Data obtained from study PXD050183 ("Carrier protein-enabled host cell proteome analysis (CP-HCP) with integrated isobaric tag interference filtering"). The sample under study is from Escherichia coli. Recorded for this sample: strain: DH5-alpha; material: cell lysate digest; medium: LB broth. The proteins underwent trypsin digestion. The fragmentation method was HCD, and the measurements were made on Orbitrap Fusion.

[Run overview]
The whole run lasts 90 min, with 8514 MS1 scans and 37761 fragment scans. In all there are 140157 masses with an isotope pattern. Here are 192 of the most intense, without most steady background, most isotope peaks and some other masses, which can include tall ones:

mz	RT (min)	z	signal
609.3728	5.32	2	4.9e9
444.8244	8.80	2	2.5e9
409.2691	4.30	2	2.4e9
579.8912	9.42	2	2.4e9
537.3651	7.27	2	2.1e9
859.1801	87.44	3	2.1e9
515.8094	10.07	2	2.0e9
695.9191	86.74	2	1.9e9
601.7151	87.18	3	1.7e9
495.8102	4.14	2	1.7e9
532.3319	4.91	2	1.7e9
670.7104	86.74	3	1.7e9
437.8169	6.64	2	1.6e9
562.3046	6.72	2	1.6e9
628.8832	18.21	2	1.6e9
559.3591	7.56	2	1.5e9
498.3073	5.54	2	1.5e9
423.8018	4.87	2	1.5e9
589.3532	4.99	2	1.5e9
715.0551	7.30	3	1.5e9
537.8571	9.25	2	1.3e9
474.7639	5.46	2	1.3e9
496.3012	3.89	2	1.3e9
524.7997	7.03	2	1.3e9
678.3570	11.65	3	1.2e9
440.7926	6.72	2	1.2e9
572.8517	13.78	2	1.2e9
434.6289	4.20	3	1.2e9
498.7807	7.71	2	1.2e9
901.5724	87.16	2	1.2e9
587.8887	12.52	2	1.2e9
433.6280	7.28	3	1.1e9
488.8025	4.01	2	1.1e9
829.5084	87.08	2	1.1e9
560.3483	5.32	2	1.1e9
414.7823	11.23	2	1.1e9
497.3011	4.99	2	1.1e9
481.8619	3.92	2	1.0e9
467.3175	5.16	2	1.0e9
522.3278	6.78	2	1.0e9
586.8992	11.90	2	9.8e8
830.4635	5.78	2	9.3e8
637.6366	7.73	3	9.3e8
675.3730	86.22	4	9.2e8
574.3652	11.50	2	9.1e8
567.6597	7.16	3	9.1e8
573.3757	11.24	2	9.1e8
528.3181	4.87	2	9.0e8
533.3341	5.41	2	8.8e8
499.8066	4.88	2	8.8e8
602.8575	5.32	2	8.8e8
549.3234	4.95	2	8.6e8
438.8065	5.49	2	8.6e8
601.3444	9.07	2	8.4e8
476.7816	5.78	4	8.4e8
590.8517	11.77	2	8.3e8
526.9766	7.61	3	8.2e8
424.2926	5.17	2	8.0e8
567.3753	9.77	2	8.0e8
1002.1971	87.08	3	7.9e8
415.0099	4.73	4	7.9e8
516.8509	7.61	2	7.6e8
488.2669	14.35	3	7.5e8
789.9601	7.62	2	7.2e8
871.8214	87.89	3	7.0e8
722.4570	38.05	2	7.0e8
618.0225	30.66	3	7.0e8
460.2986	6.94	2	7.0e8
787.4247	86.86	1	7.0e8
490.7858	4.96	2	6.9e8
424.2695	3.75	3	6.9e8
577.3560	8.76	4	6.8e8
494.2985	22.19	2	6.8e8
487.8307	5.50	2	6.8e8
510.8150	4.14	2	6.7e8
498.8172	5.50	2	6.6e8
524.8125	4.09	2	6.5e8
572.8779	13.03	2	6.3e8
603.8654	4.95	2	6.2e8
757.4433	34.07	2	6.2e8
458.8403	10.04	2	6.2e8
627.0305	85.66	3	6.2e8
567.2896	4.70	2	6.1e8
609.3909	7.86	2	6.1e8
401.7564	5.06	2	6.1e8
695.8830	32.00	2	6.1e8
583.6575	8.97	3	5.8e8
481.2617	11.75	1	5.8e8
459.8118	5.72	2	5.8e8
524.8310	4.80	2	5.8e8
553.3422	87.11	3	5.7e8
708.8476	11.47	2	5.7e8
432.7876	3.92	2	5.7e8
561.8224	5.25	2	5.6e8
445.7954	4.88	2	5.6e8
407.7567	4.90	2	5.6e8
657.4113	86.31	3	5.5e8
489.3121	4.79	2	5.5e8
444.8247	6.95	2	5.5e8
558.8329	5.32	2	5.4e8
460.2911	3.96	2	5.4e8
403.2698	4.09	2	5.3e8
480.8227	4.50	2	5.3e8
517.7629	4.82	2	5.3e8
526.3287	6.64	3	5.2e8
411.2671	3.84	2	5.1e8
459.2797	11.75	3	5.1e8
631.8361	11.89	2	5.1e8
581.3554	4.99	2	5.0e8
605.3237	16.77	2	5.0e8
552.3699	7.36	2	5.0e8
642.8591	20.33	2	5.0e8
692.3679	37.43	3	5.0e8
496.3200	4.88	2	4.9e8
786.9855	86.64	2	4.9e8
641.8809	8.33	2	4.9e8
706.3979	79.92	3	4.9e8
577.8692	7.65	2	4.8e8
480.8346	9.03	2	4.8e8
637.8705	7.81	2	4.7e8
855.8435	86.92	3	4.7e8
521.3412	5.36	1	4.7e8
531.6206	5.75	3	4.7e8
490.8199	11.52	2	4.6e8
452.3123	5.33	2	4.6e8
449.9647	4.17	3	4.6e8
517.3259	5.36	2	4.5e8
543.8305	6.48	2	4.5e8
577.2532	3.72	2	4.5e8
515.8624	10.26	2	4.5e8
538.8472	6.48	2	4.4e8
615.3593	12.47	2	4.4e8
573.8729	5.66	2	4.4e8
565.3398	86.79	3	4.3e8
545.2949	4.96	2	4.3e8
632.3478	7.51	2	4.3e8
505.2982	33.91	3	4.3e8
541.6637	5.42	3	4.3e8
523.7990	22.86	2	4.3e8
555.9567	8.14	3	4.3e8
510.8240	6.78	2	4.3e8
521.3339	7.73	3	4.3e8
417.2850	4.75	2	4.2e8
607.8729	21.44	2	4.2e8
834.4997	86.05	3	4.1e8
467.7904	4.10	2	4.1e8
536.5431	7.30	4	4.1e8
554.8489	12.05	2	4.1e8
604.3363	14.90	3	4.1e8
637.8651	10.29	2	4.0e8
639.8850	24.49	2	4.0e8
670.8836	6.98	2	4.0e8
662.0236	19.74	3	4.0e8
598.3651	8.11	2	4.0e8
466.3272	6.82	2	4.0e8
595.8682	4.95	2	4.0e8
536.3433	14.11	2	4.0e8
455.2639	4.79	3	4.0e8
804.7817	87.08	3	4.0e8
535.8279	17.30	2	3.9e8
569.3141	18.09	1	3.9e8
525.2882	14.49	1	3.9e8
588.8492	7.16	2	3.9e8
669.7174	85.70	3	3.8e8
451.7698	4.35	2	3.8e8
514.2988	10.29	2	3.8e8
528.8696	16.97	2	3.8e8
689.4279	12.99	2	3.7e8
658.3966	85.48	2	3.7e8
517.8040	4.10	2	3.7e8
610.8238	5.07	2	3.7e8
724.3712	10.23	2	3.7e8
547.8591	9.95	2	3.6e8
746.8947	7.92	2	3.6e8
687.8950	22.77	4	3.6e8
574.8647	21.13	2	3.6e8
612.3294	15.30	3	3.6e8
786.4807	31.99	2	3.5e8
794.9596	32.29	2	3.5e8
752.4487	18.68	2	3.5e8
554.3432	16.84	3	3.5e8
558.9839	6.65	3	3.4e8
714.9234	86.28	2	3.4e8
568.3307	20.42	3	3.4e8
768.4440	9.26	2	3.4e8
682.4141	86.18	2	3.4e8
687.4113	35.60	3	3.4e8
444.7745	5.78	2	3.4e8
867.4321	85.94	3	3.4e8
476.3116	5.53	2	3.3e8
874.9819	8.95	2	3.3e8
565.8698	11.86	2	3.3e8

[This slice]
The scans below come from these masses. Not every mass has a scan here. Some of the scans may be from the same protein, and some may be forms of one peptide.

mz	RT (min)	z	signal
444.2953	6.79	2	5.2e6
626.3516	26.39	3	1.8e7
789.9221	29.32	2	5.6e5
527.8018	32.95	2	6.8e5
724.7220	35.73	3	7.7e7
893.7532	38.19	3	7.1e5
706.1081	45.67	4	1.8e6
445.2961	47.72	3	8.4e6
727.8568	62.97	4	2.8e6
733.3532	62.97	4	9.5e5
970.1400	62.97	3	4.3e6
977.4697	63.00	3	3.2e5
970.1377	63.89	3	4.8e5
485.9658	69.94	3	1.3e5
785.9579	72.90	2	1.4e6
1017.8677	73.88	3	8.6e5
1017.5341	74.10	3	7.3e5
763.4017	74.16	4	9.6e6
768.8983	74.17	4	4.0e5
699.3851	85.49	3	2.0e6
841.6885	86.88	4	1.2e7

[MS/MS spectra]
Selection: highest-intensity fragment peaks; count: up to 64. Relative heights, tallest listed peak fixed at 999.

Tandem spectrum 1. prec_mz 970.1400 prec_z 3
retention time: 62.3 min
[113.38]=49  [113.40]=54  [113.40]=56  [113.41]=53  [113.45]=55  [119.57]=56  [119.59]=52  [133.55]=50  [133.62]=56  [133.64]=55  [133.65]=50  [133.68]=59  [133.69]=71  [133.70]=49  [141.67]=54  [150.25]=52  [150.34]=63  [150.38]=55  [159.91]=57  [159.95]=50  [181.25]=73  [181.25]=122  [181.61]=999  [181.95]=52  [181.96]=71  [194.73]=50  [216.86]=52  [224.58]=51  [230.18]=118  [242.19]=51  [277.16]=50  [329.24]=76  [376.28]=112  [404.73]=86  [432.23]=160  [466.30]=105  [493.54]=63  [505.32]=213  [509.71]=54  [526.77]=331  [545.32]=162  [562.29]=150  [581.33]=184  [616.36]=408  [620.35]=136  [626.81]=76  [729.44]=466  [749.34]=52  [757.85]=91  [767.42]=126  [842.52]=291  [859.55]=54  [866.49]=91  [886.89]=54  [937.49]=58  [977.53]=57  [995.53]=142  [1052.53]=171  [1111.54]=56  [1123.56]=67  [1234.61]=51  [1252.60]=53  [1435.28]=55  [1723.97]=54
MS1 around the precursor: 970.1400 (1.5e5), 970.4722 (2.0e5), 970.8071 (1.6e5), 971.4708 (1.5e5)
Assignment: [+229.1629]-VHDLNEDAEFDENGVEVFDEK[+229.1629]
Est. probability: 99%
Assigned peaks: {"b7^2+": 526.77, "y2": 505.32, "b3": 581.33, "b7": 1052.53, "b8^2+": 562.29, "y6": 995.53, "y3": 620.35, "y4": 767.42, "y1": 376.28, "b2": 466.30, "y5": 866.49, "b11^2+": 757.85, "b5^2+": 404.73, "b1": 329.24, "b9^2+": 626.81, "b8": 1123.56, "b6": 937.49, "y6-18": 977.53, "b9": 1252.60, "b11-17^2+": 749.34, "b9-18": 1234.61}

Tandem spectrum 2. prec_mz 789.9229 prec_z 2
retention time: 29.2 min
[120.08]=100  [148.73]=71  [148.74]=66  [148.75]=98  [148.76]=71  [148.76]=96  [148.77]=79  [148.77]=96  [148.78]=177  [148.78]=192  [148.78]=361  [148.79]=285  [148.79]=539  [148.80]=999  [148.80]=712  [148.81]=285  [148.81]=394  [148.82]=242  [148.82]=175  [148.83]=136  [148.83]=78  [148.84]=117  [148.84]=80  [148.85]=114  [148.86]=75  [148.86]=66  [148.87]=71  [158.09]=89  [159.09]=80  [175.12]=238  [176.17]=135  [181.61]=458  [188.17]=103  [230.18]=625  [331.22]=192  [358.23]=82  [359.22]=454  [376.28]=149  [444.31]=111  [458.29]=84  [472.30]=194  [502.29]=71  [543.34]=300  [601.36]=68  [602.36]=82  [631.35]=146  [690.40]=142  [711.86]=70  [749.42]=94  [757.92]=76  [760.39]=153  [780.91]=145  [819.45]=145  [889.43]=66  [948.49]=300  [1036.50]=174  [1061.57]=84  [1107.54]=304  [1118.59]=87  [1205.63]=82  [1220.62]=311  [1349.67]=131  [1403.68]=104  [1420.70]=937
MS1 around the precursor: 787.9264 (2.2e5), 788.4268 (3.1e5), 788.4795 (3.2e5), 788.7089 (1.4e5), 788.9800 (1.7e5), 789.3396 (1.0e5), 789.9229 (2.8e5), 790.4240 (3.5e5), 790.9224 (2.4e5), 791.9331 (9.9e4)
Assignment: [+229.1629]-EIAFEELGSQAR
Est. probability: 99%
Assigned peaks: {"b1": 359.22, "y11": 1220.62, "y10": 1107.54, "b6": 948.49, "b3": 543.34, "y1": 175.12, "b2": 472.30, "a1": 331.22, "y9": 1036.50, "y7": 760.39, "y6": 631.35, "precursor-18^2+": 780.91, "b5": 819.45, "b4": 690.40, "a2": 444.31, "imm(F)": 120.08, "y1-17": 158.09, "b8": 1118.59, "b7": 1061.57, "b9": 1205.63, "y8": 889.43}

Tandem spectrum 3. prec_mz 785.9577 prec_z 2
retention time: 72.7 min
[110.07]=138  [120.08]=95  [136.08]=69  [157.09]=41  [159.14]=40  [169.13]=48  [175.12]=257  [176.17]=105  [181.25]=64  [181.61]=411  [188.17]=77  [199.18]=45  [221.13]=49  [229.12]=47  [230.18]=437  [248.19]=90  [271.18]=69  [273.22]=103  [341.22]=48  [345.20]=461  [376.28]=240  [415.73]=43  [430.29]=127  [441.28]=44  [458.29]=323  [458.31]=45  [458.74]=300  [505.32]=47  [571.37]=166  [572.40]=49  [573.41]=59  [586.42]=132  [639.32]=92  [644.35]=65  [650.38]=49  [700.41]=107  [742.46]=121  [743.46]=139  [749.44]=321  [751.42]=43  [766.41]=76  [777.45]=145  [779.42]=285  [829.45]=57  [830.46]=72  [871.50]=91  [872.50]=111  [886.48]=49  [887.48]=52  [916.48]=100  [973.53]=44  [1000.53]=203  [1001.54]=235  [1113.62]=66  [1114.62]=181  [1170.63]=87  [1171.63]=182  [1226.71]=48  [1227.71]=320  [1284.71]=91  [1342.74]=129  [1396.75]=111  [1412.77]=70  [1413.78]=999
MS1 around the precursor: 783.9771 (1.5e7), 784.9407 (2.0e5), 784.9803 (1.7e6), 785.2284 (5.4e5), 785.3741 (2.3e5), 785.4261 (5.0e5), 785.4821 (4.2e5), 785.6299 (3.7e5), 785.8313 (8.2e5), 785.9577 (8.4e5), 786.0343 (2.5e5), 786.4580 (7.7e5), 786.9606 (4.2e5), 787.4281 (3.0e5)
Assignment: [+229.1629]-DLIEEGNLGLIR
Est. probability: 99%
Assigned peaks: {"b1": 345.20, "b2": 458.29, "y1": 175.12, "b7 M+1": 1001.54, "b7": 1000.53, "b3": 571.37, "precursor-17^2+": 777.45, "a2": 430.29, "y7": 742.46, "b4": 700.41, "y8": 871.50, "b9": 1170.63, "y2-17": 271.18, "b8": 1113.62, "b5": 829.45, "b6 M+1": 887.48, "b6": 886.48, "y11": 1226.71, "y4": 458.31, "y4-17": 441.28}

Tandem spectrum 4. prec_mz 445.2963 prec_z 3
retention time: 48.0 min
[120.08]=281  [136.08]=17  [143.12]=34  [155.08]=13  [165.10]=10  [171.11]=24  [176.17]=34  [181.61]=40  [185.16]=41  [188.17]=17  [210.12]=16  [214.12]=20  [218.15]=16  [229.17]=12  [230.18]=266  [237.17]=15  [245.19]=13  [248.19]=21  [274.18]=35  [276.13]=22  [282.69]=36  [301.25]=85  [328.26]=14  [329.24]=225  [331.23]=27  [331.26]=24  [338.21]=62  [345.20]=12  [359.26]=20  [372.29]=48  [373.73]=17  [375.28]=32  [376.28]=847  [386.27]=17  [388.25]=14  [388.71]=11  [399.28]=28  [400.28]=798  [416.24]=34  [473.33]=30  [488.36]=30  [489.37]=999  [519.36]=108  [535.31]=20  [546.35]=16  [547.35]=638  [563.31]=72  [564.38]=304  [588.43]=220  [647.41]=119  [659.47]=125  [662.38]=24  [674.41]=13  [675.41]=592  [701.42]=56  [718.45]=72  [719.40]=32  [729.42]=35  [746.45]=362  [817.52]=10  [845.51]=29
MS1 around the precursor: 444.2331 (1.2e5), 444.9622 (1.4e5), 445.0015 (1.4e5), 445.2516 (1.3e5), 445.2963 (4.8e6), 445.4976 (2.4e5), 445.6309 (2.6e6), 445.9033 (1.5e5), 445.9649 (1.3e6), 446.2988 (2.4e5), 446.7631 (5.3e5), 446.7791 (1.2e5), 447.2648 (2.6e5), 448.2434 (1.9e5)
Assignment: [+229.1629]-VAFQAVIK[+229.1629]
Est. probability: 99%
Assigned peaks: {"y2": 489.37, "y1": 376.28, "b2": 400.28, "b3": 547.35, "b4": 675.41, "b5": 746.45, "imm(F)": 120.08, "b1": 329.24, "y3": 588.43, "y4": 659.47, "a4": 647.41, "a3": 519.36, "a1": 301.25, "a5": 718.45, "a2": 372.29, "b5-17": 729.42, "b6": 845.51, "y1-17": 359.26, "y2^2+": 245.19, "a6": 817.52}

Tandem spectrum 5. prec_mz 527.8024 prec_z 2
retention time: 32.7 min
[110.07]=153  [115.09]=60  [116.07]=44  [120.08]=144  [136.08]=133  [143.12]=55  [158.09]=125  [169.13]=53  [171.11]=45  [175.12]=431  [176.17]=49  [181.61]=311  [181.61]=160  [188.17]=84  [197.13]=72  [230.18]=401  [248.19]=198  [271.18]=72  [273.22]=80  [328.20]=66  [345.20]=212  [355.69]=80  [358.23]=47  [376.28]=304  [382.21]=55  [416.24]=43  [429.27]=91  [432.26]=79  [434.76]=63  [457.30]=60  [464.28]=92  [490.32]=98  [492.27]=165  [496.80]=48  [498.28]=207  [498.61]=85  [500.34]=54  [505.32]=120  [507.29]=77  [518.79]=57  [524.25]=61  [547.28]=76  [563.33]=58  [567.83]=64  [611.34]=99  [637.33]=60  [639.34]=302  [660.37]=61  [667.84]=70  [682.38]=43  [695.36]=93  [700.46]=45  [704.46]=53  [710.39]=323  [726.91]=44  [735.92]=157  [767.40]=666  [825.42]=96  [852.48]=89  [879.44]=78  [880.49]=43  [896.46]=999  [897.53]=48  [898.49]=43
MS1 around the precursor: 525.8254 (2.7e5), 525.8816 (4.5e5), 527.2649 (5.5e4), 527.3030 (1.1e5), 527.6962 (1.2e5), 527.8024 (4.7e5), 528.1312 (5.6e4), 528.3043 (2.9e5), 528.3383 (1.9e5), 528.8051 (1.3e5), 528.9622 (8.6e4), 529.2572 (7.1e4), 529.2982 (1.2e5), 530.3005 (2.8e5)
Assignment: [+229.1629]-DFFAGIR
Est. probability: 95%
Assigned peaks: {"b5": 767.40, "y1": 175.12, "y6": 710.39, "b3": 639.34, "b1": 345.20, "b2": 492.27, "imm(F)": 120.08, "y1-17": 158.09, "a3": 611.34, "a2": 464.28, "a6": 852.48, "y2-17": 271.18, "y3-17": 328.20, "y5": 563.33, "precursor-18^2+": 518.79, "b6": 880.49}

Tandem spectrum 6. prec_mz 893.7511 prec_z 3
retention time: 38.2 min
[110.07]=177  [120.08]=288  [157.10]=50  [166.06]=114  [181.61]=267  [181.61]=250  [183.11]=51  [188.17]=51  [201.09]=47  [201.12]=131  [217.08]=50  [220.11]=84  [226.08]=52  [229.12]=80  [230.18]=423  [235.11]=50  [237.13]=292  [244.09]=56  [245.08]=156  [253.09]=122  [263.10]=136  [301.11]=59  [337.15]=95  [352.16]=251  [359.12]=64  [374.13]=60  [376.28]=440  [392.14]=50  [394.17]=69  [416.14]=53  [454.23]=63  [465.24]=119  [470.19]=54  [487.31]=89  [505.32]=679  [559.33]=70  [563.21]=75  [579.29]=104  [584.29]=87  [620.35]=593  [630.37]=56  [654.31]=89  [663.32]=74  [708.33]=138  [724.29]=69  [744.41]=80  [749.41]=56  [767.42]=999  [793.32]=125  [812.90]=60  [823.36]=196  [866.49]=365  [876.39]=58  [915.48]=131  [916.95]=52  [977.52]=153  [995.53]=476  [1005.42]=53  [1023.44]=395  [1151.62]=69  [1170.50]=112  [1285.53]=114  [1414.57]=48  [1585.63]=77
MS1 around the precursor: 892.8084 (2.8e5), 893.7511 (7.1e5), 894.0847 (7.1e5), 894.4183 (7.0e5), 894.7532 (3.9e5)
Compared with scan 1, this peptide measures about 229.17 Da lighter. The peaks in common include that scan's y1, y2, y3, y4, y5 and y6. Shifted by that mass: scan 1's b2 to 237.13, b3 to 352.16, b6 to 708.33, b7 to 823.36, b9 to 1023.44.
Assignment: VHDLNEDAEFDENGVEVFDEK[+229.1629]
Est. probability: 99%
Assigned peaks: {"y4": 767.42, "y2": 505.32, "y3": 620.35, "y6": 995.53, "y1": 376.28, "b9": 1023.44, "y5": 866.49, "b2": 237.13, "imm(F)": 120.08, "b3": 352.16, "b7": 823.36, "imm(H)": 110.07, "int(ED)": 245.08, "y6-18": 977.52, "b6": 708.33, "int(FD)": 263.10, "int(DL-28)": 201.12, "b14^2+": 793.32, "int(HD)": 253.09, "b4": 465.24, "b11": 1285.53, "b10": 1170.50, "b5": 579.29, "y2-18": 487.31, "int(DL)": 229.12, "b14": 1585.63, "y8": 1151.62, "int(NED)": 359.12, "int(EFD-18)": 374.13, "int(ENG)": 301.11, "b8-18": 876.39, "y4-18": 749.41, "int(NE)": 244.09, "b9-18": 1005.42, "int(DENG)": 416.14, "int(NE-18)": 226.08, "int(GV)": 157.10, "int(EFD)": 392.14, "int(FD-28)": 235.11, "int(ED-28)": 217.08, "b12": 1414.57, "int(AE)": 201.09}

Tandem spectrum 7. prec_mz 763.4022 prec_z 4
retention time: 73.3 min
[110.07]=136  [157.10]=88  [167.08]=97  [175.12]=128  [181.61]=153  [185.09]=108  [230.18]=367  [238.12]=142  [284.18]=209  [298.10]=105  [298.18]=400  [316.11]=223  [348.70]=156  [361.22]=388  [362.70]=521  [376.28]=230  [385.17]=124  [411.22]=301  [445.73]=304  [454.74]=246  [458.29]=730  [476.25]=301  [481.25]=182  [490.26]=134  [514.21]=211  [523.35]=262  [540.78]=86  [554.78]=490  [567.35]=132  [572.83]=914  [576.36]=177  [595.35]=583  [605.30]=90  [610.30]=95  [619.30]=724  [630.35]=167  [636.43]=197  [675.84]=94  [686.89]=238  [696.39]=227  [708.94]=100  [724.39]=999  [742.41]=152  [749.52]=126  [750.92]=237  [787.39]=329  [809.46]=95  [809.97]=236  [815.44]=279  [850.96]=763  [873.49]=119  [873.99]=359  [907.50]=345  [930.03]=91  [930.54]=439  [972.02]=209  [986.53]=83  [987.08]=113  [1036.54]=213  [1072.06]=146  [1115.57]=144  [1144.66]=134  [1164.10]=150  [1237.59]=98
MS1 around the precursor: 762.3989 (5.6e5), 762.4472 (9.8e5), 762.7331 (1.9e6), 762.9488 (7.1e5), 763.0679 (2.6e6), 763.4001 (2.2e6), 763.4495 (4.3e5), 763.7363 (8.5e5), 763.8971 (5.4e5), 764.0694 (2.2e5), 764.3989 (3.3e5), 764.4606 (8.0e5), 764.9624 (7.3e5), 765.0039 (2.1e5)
Assignment: [+229.1629]-LDHEPSAEEIAEQLDK[+229.1629]PVDDVSR
Est. probability: 99%
Assigned peaks: {"b4": 724.39, "y8^2+": 572.83, "y13^2+": 850.96, "b2": 458.29, "b9^2+": 619.30, "b3": 595.35, "b4^2+": 362.70, "b8^2+": 554.78, "b3^2+": 298.18, "y3": 361.22, "y14^2+": 907.50, "y7": 787.39, "b6-18^2+": 445.73, "b5^2+": 411.22, "y4": 476.25, "y12^2+": 815.44, "b6^2+": 454.74, "y10^2+": 686.89, "y11^2+": 750.92, "a4": 696.39, "y16^2+": 1036.54, "int(PSAEE)": 514.21, "y15^2+": 972.02, "b7-18^2+": 481.25, "y9^2+": 630.35, "y11-17^2+": 742.41, "y19^2+": 1164.10, "y17^2+": 1072.06, "y18^2+": 1115.57, "imm(H)": 110.07, "b7^2+": 490.26, "y8": 1144.66, "a3": 567.35, "y1": 175.12, "int(EPSA)": 385.17, "int(PS)": 185.09, "b9": 1237.59, "int(PS-18)": 167.08, "b9-18^2+": 610.30, "b10^2+": 675.84, "int(PS-28)": 157.10}

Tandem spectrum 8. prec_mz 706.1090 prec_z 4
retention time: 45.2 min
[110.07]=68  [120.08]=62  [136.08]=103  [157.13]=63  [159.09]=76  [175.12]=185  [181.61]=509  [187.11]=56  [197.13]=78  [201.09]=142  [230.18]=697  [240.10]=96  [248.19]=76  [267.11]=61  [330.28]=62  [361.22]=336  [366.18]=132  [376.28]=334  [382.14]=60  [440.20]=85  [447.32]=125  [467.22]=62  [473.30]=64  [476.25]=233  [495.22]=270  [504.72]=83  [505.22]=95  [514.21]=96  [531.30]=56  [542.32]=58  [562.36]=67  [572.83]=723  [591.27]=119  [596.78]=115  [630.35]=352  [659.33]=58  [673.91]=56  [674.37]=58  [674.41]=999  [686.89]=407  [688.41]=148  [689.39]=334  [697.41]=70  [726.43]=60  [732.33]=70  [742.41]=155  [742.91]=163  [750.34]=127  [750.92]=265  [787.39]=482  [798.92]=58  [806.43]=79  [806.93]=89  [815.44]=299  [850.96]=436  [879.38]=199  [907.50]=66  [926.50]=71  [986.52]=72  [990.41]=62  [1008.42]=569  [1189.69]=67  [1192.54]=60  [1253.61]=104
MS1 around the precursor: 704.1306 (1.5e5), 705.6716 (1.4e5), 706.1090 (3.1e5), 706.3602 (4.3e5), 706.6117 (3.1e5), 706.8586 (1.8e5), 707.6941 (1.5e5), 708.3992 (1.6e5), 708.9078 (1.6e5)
Against scan 7, the neutral mass is about 229.17 Da lighter. The peaks in common include that scan's y7, y8^2+, y9^2+, y10^2+, y11^2+, y12^2+, y13^2+ and y14^2+. Moved by the same mass, divided by the ion's charge: scan 7's b3 to 366.18, b4 to 495.22, b8^2+ to 440.20, b9 to 1008.42, b9^2+ to 504.72.
Assignment: LDHEPSAEEIAEQLDK[+229.1629]PVDDVSR
Est. probability: 99%
Assigned peaks: {"y8^2+": 572.83, "b9": 1008.42, "y7": 787.39, "y13^2+": 850.96, "y10^2+": 686.89, "y9^2+": 630.35, "y3": 361.22, "y12^2+": 815.44, "b4": 495.22, "y11^2+": 750.92, "y4": 476.25, "b8": 879.38, "y1": 175.12, "y11-17^2+ M+1": 742.91, "y11-17^2+": 742.41, "int(AE)": 201.09, "b3": 366.18, "b7": 750.34, "y5": 591.27, "b11^2+": 596.78, "int(PSAEE)": 514.21, "b9^2+ M+1": 505.22, "y12-18^2+ M+1": 806.93, "b8^2+": 440.20, "b9^2+": 504.72, "y12-18^2+": 806.43, "int(PV)": 197.13, "b7-18": 732.33, "imm(H)": 110.07, "y14^2+": 907.50, "a4": 467.22, "b9-18": 990.41, "int(HE)": 267.11, "int(DHE)": 382.14, "b11": 1192.54, "int(VS)": 187.11}

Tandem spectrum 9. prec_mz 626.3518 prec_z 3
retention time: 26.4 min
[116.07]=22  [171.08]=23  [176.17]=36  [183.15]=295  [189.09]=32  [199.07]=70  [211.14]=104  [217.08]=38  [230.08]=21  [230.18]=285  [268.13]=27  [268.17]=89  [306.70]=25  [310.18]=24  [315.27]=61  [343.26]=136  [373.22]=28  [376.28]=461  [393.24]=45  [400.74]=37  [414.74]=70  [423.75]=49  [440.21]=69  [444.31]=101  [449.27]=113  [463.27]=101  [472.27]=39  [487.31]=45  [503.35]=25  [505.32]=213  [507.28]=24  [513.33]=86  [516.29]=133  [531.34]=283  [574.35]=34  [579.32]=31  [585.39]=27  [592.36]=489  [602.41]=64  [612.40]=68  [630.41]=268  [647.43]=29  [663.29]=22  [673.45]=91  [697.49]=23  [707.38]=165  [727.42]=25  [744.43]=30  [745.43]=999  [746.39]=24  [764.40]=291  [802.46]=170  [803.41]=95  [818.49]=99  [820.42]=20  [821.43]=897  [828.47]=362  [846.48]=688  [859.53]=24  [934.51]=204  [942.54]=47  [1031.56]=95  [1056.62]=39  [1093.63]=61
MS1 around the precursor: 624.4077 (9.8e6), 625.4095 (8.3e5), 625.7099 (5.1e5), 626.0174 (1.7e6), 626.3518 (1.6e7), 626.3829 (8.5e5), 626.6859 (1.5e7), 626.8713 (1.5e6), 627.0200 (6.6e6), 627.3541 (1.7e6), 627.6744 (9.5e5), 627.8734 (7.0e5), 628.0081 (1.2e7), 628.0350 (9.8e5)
Assignment: [+229.1629]-ITSVDTPLGGDSEK[+229.1629]
Est. probability: 99%
Assigned peaks: {"b5": 745.43, "y6": 821.43, "b6": 846.48, "y3": 592.36, "y1": 376.28, "b6-18": 828.47, "int(PL-28)": 183.15, "y5": 764.40, "b3": 531.34, "b4": 630.41, "y2": 505.32, "y7": 934.51, "y4": 707.38, "b1": 343.26, "y8^2+": 516.29, "int(PL)": 211.14, "b2": 444.31, "a6": 818.49, "y6-18": 803.41, "y8": 1031.56, "int(PLG)": 268.17, "b3-18": 513.33, "int(DT-18)": 199.07, "int(PLGGD)": 440.21, "b4-18": 612.40, "a4": 602.41, "a1": 315.27, "y2-18": 487.31, "b8": 1056.62, "int(DT)": 217.08, "y3-18": 574.35, "int(TS)": 189.09, "b5-18": 727.42, "a3": 503.35, "y5-18": 746.39, "y8-18^2+": 507.28, "int(TS-18)": 171.08, "int(GGD)": 230.08}

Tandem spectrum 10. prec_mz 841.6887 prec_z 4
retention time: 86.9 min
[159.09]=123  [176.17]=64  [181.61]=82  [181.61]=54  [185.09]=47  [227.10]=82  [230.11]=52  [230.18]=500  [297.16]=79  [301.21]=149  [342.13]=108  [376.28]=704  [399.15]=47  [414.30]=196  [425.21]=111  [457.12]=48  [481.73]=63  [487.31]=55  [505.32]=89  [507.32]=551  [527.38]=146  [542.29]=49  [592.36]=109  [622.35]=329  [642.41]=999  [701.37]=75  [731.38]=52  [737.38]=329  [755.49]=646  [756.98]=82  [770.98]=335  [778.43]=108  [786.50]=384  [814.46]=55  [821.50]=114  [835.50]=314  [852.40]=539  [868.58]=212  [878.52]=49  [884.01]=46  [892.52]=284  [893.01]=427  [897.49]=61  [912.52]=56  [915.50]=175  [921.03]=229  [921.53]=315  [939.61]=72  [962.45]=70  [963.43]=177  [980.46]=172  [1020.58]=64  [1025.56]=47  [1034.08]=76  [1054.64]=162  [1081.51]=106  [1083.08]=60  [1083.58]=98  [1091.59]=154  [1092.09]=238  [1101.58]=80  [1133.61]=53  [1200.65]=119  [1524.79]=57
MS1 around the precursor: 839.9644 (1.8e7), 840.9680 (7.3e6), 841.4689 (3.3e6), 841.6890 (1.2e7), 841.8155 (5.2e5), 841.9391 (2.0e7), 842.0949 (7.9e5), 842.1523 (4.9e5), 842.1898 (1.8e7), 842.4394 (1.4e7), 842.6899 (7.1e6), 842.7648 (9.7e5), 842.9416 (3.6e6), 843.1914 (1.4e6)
Assignment: [+229.1629]-ALLDILADEK[+229.1629]ENGPEDTTQDDDMK[+229.1629]
Est. probability: 99%
Assigned peaks: {"b4": 642.41, "y1": 376.28, "b5": 755.49, "y2": 507.32, "y5": 852.40, "b12^2+ M+1": 893.01, "b10^2+": 770.98, "y4": 737.38, "y3": 622.35, "b13^2+ M+1": 921.53, "b11^2+": 835.50, "b12^2+": 892.52, "b16^2+ M+1": 1092.09, "b13^2+": 921.03, "b6": 868.58, "b2": 414.30, "y6-17": 963.43, "y6": 980.46, "b8": 1054.64, "b16^2+": 1091.59, "b1": 301.21, "b3": 527.38, "int(PED)": 342.13, "y7": 1081.51, "b16-17^2+ M+1": 1083.58, "int(PE)": 227.10, "b15^2+": 1034.08, "b7": 939.61, "y6-18": 962.45, "y6-18^2+": 481.73, "b16-17^2+": 1083.08, "b13-17^2+": 912.52, "int(EK[+229.1629])": 487.31, "b17-17^2+": 1133.61, "int(TQ)": 230.11, "int(DEK[+229.1629]E)": 731.38, "b15-17^2+": 1025.56, "b12-17^2+": 884.01}

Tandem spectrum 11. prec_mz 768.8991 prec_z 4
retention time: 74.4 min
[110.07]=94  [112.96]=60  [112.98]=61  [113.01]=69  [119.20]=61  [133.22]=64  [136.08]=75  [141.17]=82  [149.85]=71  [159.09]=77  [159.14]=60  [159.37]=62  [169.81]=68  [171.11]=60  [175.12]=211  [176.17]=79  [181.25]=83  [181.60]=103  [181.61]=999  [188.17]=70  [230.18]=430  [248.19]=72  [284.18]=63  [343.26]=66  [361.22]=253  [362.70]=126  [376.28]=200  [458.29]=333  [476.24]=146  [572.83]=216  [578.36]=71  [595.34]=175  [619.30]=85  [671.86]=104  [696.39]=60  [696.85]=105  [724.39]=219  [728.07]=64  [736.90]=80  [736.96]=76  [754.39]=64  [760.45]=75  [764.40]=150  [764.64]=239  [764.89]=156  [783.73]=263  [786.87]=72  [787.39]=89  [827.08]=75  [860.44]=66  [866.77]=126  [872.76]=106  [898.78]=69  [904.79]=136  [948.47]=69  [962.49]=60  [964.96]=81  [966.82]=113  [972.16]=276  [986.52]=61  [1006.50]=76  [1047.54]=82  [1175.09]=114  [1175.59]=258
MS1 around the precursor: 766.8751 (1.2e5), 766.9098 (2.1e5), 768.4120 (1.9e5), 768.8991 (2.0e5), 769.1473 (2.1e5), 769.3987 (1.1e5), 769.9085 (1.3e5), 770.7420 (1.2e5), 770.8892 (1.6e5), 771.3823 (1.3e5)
Against scan 7, the neutral mass is about 21.99 Da heavier. Shared peaks include that scan's b4, b4^2+, b9^2+, y1, y3, y4, y7 and y8^2+. Shifted by that mass, divided by the ion's charge: scan 7's y16^2+ to 1047.54, y19^2+ to 1175.09.
Assignment: [+229.1629]-LDHEPSAEEIAEQLDK[+229.1629]PVDDVSR and a sodium ion in place of a proton (+21.982 Da), position not fixed by the fragments
Est. probability: 90%
Assigned peaks: {"b2": 458.29, "y19^3+": 783.73, "y19^2+ M+1": 1175.59, "y3": 361.22, "precursor-17^4+": 764.64, "b4": 724.39, "y8^2+": 572.83, "y1": 175.12, "b3": 595.34, "precursor-17^4+ M+1": 764.89, "precursor-18^4+": 764.40, "y4": 476.24, "b20^3+": 904.79, "b4^2+": 362.70, "y19^2+": 1175.09, "b22^3+": 966.82, "imm(H)": 110.07, "y7": 787.39, "b9^2+": 619.30, "y16^2+": 1047.54, "b15^2+": 964.96, "b12^2+": 786.87, "b1": 343.26, "a4": 696.39}

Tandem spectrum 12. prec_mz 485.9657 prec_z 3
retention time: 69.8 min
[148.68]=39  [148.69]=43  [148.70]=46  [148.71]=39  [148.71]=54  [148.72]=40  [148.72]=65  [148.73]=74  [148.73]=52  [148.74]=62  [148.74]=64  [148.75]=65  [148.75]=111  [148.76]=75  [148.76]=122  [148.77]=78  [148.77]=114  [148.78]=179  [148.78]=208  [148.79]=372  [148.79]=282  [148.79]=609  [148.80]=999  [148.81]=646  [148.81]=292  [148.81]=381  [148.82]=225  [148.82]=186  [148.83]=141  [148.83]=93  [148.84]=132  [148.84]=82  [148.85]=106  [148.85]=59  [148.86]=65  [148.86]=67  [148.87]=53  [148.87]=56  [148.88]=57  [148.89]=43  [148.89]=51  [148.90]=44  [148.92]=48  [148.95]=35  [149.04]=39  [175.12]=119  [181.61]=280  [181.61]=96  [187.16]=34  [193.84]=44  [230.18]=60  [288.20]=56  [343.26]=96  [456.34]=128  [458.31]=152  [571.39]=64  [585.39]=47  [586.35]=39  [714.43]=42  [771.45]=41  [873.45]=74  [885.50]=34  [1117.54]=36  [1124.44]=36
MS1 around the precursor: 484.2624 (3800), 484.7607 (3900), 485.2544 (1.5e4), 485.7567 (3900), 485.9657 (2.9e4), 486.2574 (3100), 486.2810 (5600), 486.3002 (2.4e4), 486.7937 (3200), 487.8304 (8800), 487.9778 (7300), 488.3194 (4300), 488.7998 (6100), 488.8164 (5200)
Relative to scan 3, the neutral mass is about 115.03 Da lighter. Recurring here: scan 3's y1 and y4. Shifted by that mass: scan 3's b2 to 343.26 (b1 here), b3 to 456.34 (b2 here), b4 to 585.39 (b3 here), b5 to 714.43 (b4 here), b6 to 771.45 (b5 here).
Assignment: [+229.1629]-LIEEGNLGLIR
Est. probability: 90%
Assigned peaks: {"y4": 458.31, "b2": 456.34, "y1": 175.12, "b1": 343.26, "y5": 571.39, "y2": 288.20, "b3": 585.39, "b4": 714.43, "b5": 771.45, "b6": 885.50}

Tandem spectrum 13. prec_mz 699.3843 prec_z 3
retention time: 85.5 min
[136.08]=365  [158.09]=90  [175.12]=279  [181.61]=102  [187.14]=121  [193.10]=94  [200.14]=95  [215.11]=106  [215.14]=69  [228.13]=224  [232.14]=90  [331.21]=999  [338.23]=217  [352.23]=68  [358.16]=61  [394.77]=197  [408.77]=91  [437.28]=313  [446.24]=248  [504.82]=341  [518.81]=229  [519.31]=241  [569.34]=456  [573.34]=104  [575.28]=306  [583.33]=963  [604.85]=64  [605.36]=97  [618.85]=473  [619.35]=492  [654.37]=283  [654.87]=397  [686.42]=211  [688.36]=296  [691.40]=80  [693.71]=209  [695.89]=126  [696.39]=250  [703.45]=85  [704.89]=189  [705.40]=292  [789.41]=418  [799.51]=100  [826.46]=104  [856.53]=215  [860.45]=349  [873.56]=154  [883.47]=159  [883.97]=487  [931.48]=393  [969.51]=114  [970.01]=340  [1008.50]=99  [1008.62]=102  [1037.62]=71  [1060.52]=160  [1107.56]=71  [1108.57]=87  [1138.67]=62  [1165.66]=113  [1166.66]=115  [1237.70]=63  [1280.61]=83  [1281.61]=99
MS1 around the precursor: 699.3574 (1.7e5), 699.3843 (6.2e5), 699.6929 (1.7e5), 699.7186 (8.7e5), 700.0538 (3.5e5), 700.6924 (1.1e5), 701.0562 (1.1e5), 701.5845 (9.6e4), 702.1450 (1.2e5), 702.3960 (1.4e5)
Assignment: [+229.1629]-RFGLLGYEAATLEDVGR
Est. probability: 99%
Assigned peaks: {"y3": 331.21, "b8^2+": 583.33, "b9^2+ M+1": 619.35, "b9^2+": 618.85, "y7": 789.41, "b10^2+ M+1": 654.87, "y9": 931.48, "imm(Y)": 136.08, "y8": 860.45, "b6^2+": 437.28, "y5": 575.28, "y6": 688.36, "b11^2+ M+1": 705.40, "b10^2+": 654.37, "y1": 175.12, "b11-17^2+": 696.39, "y4": 446.24, "b7^2+ M+1": 519.31, "b7^2+": 518.81, "b6-17": 856.53, "b4-17": 686.42, "precursor-17^3+": 693.71, "b11^2+": 704.89, "y10": 1060.52, "b14^2+": 883.47, "b6": 873.56, "b11-18^2+": 695.89, "int(TL-28)": 187.14, "b8 M+1": 1166.66, "b8": 1165.66, "y2-17": 215.11, "b3-17": 573.34, "b5-17": 799.51, "y12 M+1": 1281.61, "b5^2+": 408.77, "y1-17": 158.09, "y2": 232.14, "b4": 703.45, "y12": 1280.61, "int(TL)": 215.14, "b4^2+": 352.23, "int(LED)": 358.16}

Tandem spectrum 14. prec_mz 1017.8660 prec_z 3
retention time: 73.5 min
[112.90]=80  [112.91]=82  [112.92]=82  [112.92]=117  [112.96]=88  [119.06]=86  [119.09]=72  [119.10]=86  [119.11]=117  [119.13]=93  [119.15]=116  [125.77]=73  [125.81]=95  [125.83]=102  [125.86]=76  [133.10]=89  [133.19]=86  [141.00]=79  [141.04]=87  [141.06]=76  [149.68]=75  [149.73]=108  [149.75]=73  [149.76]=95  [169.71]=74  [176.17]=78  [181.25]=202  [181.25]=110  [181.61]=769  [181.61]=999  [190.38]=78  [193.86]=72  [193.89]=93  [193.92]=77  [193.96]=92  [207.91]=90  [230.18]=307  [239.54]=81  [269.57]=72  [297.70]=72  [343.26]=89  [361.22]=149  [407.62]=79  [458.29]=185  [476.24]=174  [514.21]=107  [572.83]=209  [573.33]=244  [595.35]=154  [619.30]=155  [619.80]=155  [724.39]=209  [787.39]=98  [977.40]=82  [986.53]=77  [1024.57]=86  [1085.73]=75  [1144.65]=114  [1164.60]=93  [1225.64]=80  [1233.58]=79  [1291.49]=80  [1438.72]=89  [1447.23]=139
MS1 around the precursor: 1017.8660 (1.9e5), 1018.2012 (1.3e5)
Assignment: [+229.1629]-LDHEPSAEEIAEQLDK[+229.1629]PVDDVSR at M+1
Est. probability: 75%
Lower-ranked matches: [+229.1629]-LDHEPSAEEIAEQ[+0.9840]LDK[+229.1629]PVDDVSR - 15%
The extra dalton could be deamidation or an isotope peak.
Assigned peaks (top candidate): {"y8^2+ M+1": 573.33, "y8^2+": 572.83, "b4": 724.39, "b2": 458.29, "y4": 476.24, "b9^2+ M+1": 619.80, "b9^2+": 619.30, "b3": 595.35, "y3": 361.22, "y8": 1144.65, "y7": 787.39, "b22^2+": 1438.72, "b1": 343.26}

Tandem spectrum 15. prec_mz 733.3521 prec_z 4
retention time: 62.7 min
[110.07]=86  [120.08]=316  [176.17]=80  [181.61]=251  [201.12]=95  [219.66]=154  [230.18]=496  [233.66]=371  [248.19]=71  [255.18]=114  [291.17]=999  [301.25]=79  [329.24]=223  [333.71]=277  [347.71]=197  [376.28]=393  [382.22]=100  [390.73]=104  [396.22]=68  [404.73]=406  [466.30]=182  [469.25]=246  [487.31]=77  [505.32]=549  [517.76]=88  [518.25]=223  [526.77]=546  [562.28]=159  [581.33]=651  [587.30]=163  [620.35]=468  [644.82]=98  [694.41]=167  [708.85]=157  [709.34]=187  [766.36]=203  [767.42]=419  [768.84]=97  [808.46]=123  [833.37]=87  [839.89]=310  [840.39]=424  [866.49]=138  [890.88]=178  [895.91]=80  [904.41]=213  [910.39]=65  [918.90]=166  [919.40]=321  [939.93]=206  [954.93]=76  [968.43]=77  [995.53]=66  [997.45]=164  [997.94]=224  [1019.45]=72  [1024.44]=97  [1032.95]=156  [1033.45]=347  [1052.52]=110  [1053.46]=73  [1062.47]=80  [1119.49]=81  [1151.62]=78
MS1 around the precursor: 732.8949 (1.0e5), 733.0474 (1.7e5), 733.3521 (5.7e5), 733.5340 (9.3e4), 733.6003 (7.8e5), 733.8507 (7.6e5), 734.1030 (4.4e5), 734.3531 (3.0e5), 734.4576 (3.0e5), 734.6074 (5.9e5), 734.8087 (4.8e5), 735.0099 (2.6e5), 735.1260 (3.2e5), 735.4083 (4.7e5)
Against scan 1, this peptide measures about 21.98 Da heavier. Shared peaks include scan 1's b7^2+, b8^2+, y1, y2, y3, y4, y5 and y6.
Assignment: [+229.1629]-VHDLNEDAEFDENGVEVFDEK[+229.1629] and a sodium ion in place of a proton (+21.982 Da), position not fixed by the fragments
Est. probability: 90%
Assigned peaks: {"b3^2+": 291.17, "b3": 581.33, "y2": 505.32, "b7^2+": 526.77, "y3": 620.35, "y12^2+ M+1": 840.39, "y4": 767.42, "b5^2+": 404.73, "y1": 376.28, "b2^2+": 233.66, "b16^2+ M+1": 1033.45, "b14^2+ M+1": 919.40, "imm(F)": 120.08, "y12^2+": 839.89, "b6^2+": 469.25, "y15^2+ M+1": 997.94, "b1": 329.24, "b7-17^2+": 518.25, "y13^2+": 904.41, "y14^2+": 939.93, "y11^2+": 766.36, "b4^2+": 347.71, "b2": 466.30, "b4": 694.41, "b14^2+": 918.90, "y15^2+": 997.45, "b8^2+": 562.28, "y10^2+": 708.85, "b16^2+": 1032.95, "y5": 866.49, "b5": 808.46, "b7": 1052.52, "b16-17^2+": 1024.44, "b7-18^2+": 517.76, "b12^2+": 833.37, "imm(H)": 110.07, "y13-17^2+": 895.91, "a1": 301.25, "y8": 1151.62, "b15^2+": 968.43, "y2-18": 487.31, "y16-17^2+": 1053.46, "b5-17^2+": 396.22, "y6": 995.53, "b14-17^2+": 910.39}

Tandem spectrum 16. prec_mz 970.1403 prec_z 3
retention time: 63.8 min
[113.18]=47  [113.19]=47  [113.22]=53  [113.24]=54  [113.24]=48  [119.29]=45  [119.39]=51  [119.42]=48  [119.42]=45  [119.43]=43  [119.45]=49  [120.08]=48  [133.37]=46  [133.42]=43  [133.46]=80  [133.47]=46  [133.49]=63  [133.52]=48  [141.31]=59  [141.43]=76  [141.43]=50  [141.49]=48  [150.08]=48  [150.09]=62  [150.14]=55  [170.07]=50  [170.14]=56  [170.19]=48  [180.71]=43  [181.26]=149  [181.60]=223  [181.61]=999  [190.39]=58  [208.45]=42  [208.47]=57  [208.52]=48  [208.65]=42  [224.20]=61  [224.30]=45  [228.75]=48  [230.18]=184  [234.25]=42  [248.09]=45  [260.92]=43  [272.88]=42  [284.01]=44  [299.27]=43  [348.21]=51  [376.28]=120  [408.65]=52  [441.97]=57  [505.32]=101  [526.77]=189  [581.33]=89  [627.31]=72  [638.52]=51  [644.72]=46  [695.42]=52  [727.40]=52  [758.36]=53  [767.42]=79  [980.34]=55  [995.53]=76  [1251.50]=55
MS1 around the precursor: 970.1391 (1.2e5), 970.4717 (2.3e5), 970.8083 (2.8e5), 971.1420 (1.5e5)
Same precursor as scan 1, but 2 min later. Recurring here: scan 1's b3, b7^2+, y1, y2, y4 and y6.
Assignment: [+229.1629]-VHDLNEDAEFDENGVEVFDEK[+229.1629]
Est. probability: 90%
Assigned peaks: {"b7^2+": 526.77, "y1": 376.28, "y2": 505.32, "b3": 581.33, "y4": 767.42, "y6": 995.53, "imm(F)": 120.08}

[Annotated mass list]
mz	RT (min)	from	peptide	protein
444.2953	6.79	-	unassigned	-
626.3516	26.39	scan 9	[+229.1629]-ITSVDTPLGGDSEK[+229.1629]	rpoS
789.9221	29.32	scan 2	[+229.1629]-EIAFEELGSQAR	ybjQ
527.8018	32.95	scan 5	[+229.1629]-DFFAGIR	ybjQ
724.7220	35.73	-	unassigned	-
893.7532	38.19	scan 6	VHDLNEDAEFDENGVEVFDEK[+229.1629]	rpoS
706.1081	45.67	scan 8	LDHEPSAEEIAEQLDK[+229.1629]PVDDVSR	rpoS
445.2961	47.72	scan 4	[+229.1629]-VAFQAVIK[+229.1629]	rplT
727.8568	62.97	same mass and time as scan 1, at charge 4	[+229.1629]-VHDLNEDAEFDENGVEVFDEK[+229.1629]	rpoS
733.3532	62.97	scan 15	[+229.1629]-VHDLNEDAEFDENGVEVFDEK[+229.1629] + a sodium ion in place of a proton (+21.982 Da) (site open)	rpoS
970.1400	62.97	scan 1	[+229.1629]-VHDLNEDAEFDENGVEVFDEK[+229.1629]	rpoS
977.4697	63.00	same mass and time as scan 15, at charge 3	[+229.1629]-VHDLNEDAEFDENGVEVFDEK[+229.1629] with a sodium ion in place of a proton (+21.982 Da) (unlocalised)	rpoS
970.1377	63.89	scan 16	[+229.1629]-VHDLNEDAEFDENGVEVFDEK[+229.1629]	rpoS
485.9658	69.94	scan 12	[+229.1629]-LIEEGNLGLIR	rpoS
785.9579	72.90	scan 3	[+229.1629]-DLIEEGNLGLIR	rpoS
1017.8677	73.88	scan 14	[+229.1629]-LDHEPSAEEIAEQLDK[+229.1629]PVDDVSR at M+1 (uncertain)	rpoS
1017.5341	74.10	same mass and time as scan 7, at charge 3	[+229.1629]-LDHEPSAEEIAEQLDK[+229.1629]PVDDVSR	rpoS
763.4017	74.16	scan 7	[+229.1629]-LDHEPSAEEIAEQLDK[+229.1629]PVDDVSR	rpoS
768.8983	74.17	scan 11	[+229.1629]-LDHEPSAEEIAEQLDK[+229.1629]PVDDVSR plus a sodium ion in place of a proton (+21.982 Da), site not determined	rpoS
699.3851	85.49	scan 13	[+229.1629]-RFGLLGYEAATLEDVGR	rpoS
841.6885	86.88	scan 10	[+229.1629]-ALLDILADEK[+229.1629]ENGPEDTTQDDDMK[+229.1629]	rpoS

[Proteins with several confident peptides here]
- Scans 1, 3, 6, 7, 8, 9, 10, 11, 12, 13, 14, 15 and 16: 7 peptides of RNA polymerase sigma factor RpoS (rpoS, P13445). These scans cover residues 8-28, 118-129, 189-211, 219-256 and 277-293 of its 330 residues.
- Scans 2 and 5: 2 peptides of UPF0145 protein YbjQ (ybjQ, P0A8C3). These scans cover residues 34-40 and 59-70 of its 107 residues.